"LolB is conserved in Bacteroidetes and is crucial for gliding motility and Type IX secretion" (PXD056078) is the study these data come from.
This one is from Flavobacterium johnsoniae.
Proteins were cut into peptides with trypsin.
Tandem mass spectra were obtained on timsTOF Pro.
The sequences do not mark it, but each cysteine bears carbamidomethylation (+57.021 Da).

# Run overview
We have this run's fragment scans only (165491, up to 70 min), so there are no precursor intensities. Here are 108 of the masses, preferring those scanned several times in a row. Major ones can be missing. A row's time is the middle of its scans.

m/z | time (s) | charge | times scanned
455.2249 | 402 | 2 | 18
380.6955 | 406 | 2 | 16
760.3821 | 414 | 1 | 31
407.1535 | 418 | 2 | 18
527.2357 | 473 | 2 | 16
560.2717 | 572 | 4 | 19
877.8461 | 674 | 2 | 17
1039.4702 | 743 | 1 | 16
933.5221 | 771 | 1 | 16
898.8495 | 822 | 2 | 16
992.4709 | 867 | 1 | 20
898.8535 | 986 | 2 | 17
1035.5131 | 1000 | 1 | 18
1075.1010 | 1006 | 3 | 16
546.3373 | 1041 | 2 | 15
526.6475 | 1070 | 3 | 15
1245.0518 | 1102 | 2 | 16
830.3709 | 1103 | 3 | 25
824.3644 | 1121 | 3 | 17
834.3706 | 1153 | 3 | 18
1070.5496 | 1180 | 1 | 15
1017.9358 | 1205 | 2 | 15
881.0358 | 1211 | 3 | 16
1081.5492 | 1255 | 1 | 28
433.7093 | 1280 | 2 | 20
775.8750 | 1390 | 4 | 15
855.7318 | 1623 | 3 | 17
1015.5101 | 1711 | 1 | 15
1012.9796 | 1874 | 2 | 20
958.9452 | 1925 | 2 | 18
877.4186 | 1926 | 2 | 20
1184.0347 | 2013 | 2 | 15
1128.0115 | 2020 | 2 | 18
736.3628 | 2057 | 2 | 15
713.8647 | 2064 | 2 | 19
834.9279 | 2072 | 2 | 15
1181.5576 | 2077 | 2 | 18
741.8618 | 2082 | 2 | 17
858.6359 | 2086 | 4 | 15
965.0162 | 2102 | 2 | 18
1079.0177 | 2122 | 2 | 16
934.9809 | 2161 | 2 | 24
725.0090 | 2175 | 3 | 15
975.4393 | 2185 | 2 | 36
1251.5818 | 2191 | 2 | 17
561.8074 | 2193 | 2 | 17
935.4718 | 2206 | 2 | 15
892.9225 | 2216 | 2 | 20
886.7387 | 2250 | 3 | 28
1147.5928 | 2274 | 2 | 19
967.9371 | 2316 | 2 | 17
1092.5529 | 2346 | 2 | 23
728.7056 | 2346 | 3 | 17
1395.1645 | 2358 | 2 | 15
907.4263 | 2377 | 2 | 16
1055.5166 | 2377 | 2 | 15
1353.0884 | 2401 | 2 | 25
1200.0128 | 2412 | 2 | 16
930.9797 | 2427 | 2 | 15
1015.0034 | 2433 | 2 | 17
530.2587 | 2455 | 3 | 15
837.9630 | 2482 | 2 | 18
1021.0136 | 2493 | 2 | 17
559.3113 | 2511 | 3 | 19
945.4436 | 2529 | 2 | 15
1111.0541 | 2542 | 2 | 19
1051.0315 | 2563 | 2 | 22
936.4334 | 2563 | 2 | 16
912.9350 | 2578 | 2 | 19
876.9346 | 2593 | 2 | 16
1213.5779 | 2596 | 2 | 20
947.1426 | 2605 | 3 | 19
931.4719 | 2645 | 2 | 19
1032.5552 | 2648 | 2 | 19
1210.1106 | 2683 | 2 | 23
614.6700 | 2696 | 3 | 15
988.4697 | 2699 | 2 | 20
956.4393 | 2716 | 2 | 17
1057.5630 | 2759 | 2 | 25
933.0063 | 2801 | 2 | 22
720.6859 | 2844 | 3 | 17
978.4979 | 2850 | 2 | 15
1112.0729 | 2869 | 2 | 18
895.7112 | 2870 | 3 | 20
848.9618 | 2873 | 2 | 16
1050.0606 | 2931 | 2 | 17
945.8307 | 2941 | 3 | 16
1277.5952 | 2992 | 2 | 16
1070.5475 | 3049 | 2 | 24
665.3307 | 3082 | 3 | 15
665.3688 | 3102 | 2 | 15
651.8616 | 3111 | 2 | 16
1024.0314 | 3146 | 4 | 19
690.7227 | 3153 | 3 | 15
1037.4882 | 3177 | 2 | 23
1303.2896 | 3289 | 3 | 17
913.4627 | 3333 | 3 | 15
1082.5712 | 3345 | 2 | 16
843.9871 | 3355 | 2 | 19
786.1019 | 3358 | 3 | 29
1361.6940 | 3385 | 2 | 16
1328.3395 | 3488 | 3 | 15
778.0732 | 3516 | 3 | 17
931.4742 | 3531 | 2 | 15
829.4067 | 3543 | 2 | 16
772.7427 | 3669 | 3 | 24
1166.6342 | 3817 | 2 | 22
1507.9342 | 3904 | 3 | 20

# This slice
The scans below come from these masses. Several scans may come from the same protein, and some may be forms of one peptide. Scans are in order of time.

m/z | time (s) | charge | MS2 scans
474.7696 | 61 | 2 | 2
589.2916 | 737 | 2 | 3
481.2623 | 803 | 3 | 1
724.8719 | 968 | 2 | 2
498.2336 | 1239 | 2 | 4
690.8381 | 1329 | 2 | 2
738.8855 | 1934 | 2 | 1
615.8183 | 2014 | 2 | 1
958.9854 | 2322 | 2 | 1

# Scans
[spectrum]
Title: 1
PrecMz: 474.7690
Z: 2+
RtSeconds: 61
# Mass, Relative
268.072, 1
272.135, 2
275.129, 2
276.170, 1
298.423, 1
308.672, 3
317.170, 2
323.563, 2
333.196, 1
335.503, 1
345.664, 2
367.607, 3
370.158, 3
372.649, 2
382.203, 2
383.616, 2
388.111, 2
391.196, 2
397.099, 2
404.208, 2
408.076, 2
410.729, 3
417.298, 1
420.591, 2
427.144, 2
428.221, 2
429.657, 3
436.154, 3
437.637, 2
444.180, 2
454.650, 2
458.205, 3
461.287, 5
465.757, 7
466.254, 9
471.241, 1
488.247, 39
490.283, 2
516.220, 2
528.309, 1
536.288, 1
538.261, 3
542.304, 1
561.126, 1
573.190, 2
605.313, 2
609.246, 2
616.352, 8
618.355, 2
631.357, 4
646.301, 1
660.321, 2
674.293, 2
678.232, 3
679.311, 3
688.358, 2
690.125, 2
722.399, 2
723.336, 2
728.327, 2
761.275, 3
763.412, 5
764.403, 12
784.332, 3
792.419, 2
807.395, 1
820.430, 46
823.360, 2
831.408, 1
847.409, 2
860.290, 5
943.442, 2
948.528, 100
Candidate: KGFKPSER
How sure: near certain
Alternatives: -
Source protein: Uncharacterized phage-associated protein (Fjoh_0921, A5FLG2)
Fragment matches: y5^2 = 308.67 | b3 = 333.20 | y6^2 = 382.20 | y3 = 391.20 | b4 = 461.29 | precursor-18^2 = 465.76 | precursor-17^2 = 466.25 | y4 = 488.25 | y5 = 616.35 | y6 = 763.41 | y7 = 820.43 | precursor = 948.53

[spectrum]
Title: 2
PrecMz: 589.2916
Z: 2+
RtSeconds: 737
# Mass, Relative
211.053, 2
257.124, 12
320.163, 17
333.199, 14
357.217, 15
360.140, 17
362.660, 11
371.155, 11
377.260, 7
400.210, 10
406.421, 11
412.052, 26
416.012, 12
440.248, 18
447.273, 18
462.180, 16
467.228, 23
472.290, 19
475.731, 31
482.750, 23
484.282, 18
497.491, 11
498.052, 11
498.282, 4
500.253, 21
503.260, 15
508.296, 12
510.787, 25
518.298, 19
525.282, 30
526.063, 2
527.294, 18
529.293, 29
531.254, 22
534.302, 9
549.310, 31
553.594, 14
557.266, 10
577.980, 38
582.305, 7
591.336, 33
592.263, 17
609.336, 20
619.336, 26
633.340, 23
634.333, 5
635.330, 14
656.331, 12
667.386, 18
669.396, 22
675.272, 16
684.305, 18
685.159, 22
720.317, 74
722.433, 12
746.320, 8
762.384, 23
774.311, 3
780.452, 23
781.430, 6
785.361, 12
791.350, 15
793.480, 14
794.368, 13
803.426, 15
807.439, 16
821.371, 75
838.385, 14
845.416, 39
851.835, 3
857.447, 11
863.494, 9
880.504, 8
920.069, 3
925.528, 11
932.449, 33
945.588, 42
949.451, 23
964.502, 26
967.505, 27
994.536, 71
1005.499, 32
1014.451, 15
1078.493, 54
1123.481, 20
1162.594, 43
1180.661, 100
Candidate: VEKTEEEWK
How sure: very likely
Alternatives: -
Source protein: peptide-methionine (R)-S-oxide reductase (SAMN05444388_105297, A0A1M5PAI6)
Fragment matches: b3 = 357.22 | b4-18 = 440.25 | y5 = 720.32 | y6 = 821.37 | y7-17 = 932.45 | y7 = 949.45 | b8-17 = 1014.45 | y8 = 1078.49

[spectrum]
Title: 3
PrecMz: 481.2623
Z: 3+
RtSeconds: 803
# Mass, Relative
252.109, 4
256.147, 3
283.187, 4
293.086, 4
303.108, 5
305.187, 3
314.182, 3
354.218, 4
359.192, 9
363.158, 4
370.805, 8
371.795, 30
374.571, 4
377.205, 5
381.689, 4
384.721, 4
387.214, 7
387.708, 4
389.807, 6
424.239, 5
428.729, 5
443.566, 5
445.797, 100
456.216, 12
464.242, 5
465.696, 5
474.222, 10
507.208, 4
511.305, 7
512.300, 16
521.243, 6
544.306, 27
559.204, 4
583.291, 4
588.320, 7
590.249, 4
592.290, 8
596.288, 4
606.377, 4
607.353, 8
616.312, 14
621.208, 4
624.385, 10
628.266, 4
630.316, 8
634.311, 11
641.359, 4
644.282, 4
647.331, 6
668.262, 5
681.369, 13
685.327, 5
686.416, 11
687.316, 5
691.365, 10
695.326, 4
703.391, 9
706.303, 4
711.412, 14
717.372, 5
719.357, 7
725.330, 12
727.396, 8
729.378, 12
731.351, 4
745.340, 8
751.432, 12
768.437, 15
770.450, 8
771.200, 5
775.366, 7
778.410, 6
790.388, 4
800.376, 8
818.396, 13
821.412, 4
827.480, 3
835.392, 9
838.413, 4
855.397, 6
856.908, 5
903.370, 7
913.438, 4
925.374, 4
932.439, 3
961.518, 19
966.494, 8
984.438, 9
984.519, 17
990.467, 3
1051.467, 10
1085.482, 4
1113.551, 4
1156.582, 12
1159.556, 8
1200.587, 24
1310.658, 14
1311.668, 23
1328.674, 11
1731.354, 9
Candidate: LKSEESGSLNHLK
How sure: near certain
Alternatives: -
Source protein: Uncharacterized phage-associated protein (Fjoh_0921, A5FLG2)
Fragment matches: y7^2 = 384.72 | y12^3 = 443.57 | KSEE internal = 474.22 | y4 = 511.31 | y11-17^2 = 592.29 | y5-17 = 607.35 | y5 = 624.39 | y6 = 711.41 | b7 = 731.35 | y7 = 768.44 | b8-18 = 800.38 | b8 = 818.40 | y9-18 = 966.49 | y9 = 984.52 | y10 = 1113.55 | y11 = 1200.59 | y12-18 = 1310.66 | y12-17 = 1311.67 | y12 = 1328.67

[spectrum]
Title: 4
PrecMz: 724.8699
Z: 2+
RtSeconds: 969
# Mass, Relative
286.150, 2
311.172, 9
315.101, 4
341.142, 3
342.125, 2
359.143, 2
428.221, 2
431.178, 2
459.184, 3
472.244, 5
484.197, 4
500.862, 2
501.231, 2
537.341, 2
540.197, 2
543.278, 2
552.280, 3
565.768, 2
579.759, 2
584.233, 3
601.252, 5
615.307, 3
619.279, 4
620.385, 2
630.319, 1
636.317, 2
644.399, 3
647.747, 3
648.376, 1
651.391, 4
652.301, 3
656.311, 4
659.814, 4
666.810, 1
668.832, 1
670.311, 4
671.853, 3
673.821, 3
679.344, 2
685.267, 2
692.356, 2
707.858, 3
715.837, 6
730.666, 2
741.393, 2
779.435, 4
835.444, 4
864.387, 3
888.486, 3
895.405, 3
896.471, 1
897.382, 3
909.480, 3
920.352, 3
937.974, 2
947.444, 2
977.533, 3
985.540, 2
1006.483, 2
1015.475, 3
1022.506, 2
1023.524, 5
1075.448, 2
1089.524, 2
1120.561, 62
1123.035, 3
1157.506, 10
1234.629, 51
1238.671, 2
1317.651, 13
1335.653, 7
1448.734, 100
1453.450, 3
Candidate: LTNPEDQNYVKK
How sure: near certain
Alternatives: -
Source protein: Helicase HerA central domain-containing protein (Fjoh_3687, A5FDM3)
Fragment matches: b3-18 = 311.17 | y4 = 537.34 | y9-17^2 = 552.28 | PEDQN internal = 584.23 | y5 = 651.39 | b6-18 = 652.30 | y11-17^2 = 659.81 | b6 = 670.31 | y6 = 779.44 | y8-17 = 1006.48 | y8 = 1023.52 | b9 = 1075.45 | y9 = 1120.56 | b10-17 = 1157.51 | y10 = 1234.63 | y11-18 = 1317.65 | y11 = 1335.65 | precursor = 1448.73

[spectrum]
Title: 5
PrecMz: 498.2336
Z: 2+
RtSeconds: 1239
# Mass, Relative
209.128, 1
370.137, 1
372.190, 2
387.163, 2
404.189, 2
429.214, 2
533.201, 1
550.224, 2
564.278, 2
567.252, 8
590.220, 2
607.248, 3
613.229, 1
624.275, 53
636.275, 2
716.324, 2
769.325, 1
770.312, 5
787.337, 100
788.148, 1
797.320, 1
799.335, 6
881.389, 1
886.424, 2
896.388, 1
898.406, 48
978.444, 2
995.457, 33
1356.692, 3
Candidate: (-17.03)-QFIGYPCK
How sure: toss-up
Alternatives: -
Source protein: Helicase HerA central domain-containing protein (Fjoh_3687, A5FDM3), if the peptide is right
Fragment matches: b3 = 372.19 | y3-17 = 387.16 | y3 = 404.19 | b4 = 429.21 | y4-17 = 550.22 | y4 = 567.25 | y5-17 = 607.25 | y5 = 624.28 | precursor = 995.46

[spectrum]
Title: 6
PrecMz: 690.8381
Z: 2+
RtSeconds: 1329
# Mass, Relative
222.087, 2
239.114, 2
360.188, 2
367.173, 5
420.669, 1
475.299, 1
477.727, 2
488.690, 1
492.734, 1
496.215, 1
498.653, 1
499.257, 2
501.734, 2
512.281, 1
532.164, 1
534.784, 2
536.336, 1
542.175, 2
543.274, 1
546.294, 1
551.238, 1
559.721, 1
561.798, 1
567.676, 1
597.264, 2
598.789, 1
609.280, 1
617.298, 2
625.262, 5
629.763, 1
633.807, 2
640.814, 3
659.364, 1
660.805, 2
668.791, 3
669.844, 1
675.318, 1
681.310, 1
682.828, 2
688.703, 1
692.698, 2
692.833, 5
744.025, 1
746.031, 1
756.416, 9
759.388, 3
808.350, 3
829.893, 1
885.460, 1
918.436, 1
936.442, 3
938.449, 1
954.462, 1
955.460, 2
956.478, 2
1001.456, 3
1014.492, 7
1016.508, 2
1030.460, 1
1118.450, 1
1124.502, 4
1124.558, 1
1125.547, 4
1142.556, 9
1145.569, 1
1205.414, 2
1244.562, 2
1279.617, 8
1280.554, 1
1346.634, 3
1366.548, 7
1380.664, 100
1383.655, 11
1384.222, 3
Candidate: THQEEPWINAR
How sure: near certain
Alternatives: -
Source protein: Uncharacterized phage-associated protein (Fjoh_0921, A5FLG2)
Fragment matches: b2 = 239.11 | b3 = 367.17 | b4 = 496.22 | a5 = 597.26 | b5 = 625.26 | y5 = 659.36 | y6 = 756.42 | y7 = 885.46 | y8 = 1014.49 | y9-18 = 1124.56 | y9 = 1142.56 | y10 = 1279.62 | precursor = 1380.66

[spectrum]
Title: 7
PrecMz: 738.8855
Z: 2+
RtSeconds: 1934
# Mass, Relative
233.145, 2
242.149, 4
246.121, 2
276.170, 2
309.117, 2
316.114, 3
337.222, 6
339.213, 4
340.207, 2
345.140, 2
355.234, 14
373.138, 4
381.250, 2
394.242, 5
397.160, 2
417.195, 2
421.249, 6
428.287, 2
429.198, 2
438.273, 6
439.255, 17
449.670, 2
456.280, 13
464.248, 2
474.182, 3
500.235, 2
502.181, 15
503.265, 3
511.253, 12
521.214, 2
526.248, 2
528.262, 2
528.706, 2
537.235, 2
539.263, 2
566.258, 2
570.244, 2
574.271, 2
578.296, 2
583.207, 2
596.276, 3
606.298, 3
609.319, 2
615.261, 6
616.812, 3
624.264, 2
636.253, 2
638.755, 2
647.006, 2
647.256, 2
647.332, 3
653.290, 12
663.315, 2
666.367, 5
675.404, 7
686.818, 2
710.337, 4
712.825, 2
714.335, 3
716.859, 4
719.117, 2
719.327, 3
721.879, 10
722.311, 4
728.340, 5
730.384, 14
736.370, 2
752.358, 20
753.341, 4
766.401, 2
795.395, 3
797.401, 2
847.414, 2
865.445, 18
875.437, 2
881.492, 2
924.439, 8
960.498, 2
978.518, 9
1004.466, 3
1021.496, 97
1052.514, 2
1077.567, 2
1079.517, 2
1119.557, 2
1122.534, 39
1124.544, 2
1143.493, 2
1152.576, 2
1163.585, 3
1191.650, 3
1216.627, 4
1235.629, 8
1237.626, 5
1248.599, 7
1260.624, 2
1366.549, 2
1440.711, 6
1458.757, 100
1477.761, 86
Candidate: QLLTPEEYQVTR
How sure: near certain
Alternatives: -
Source protein: peptide-methionine (R)-S-oxide reductase (SAMN05444388_105297, A0A1M5PAI6)
Fragment matches: b2 = 242.15 | y2 = 276.17 | b3-18 = 337.22 | b3 = 355.23 | a4 = 428.29 | b4-18 = 438.27 | b4-17 = 439.26 | b4 = 456.28 | y8^2 = 511.25 | y10-18^2 = 609.32 | y5 = 666.37 | precursor-17^2 = 730.38 | y6 = 795.40 | y7 = 924.44 | y8-17 = 1004.47 | y8 = 1021.50 | y9 = 1122.53 | y10 = 1235.63

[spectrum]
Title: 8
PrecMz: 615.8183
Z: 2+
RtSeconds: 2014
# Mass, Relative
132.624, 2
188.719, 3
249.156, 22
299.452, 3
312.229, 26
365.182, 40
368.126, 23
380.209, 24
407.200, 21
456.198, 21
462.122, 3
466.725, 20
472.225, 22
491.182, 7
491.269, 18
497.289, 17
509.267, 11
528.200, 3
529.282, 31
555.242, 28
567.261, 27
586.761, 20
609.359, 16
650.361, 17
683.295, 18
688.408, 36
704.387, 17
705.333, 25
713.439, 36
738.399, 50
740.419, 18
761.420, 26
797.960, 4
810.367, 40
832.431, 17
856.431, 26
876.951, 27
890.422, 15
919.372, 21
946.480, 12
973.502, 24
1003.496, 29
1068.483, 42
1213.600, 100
Candidate: not identified

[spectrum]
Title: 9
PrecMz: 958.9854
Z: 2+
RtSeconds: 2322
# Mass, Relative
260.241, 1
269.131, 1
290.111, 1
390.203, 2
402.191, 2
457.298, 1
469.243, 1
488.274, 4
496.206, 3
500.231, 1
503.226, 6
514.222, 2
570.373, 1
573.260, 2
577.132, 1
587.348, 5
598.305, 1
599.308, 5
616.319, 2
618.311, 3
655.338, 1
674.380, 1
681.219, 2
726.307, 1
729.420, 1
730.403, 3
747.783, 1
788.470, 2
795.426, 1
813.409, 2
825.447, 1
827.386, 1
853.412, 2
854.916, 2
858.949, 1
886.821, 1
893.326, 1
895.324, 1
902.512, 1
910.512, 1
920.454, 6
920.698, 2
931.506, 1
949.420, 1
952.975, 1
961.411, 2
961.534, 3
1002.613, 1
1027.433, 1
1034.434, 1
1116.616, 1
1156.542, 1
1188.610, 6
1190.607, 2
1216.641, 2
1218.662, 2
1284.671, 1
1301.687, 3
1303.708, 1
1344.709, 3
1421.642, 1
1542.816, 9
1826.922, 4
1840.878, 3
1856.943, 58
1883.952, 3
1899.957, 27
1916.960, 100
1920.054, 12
Candidate: CIQTLLSNNTGQVVDVR
How sure: very likely
Alternatives: -
Source protein: 2-C-methyl-D-erythritol 4-phosphate cytidylyltransferase (SAMN05444388_10623, A0A1M5PS02)
Fragment matches: y4 = 488.27 | b4 = 503.23 | y5 = 587.35 | b5-18 = 598.31 | b5 = 616.32 | y11 = 1188.61 | y12-17 = 1284.67 | y12 = 1301.69

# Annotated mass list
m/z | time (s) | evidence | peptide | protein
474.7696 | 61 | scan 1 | KGFKPSER | Uncharacterized phage-associated protein (A5FLG2)
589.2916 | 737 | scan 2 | VEKTEEEWK | peptide-methionine (R)-S-oxide reductase (A0A1M5PAI6)
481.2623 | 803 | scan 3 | LKSEESGSLNHLK | Uncharacterized phage-associated protein (A5FLG2)
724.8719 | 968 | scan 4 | LTNPEDQNYVKK | Helicase HerA central domain-containing protein (A5FDM3)
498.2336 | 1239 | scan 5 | (-17.03)-QFIGYPCK (uncertain) | Helicase HerA central domain-containing protein (A5FDM3), if the peptide is right
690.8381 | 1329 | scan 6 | THQEEPWINAR | Uncharacterized phage-associated protein (A5FLG2)
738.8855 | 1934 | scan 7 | QLLTPEEYQVTR | peptide-methionine (R)-S-oxide reductase (A0A1M5PAI6)
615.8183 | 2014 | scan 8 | not assigned | -
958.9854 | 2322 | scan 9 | CIQTLLSNNTGQVVDVR | 2-C-methyl-D-erythritol 4-phosphate cytidylyltransferase (A0A1M5PS02)

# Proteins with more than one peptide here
- Scans 1, 3 and 6: 3 peptides of Uncharacterized phage-associated protein (Fjoh_0921, A5FLG2). These scans cover residues 15-27 and 119-137 of its 156 residues.
- Scans 2 and 7: 2 peptides of peptide-methionine (R)-S-oxide reductase (SAMN05444388_105297, A0A1M5PAI6). These scans cover residues 22-42 of its 148 residues.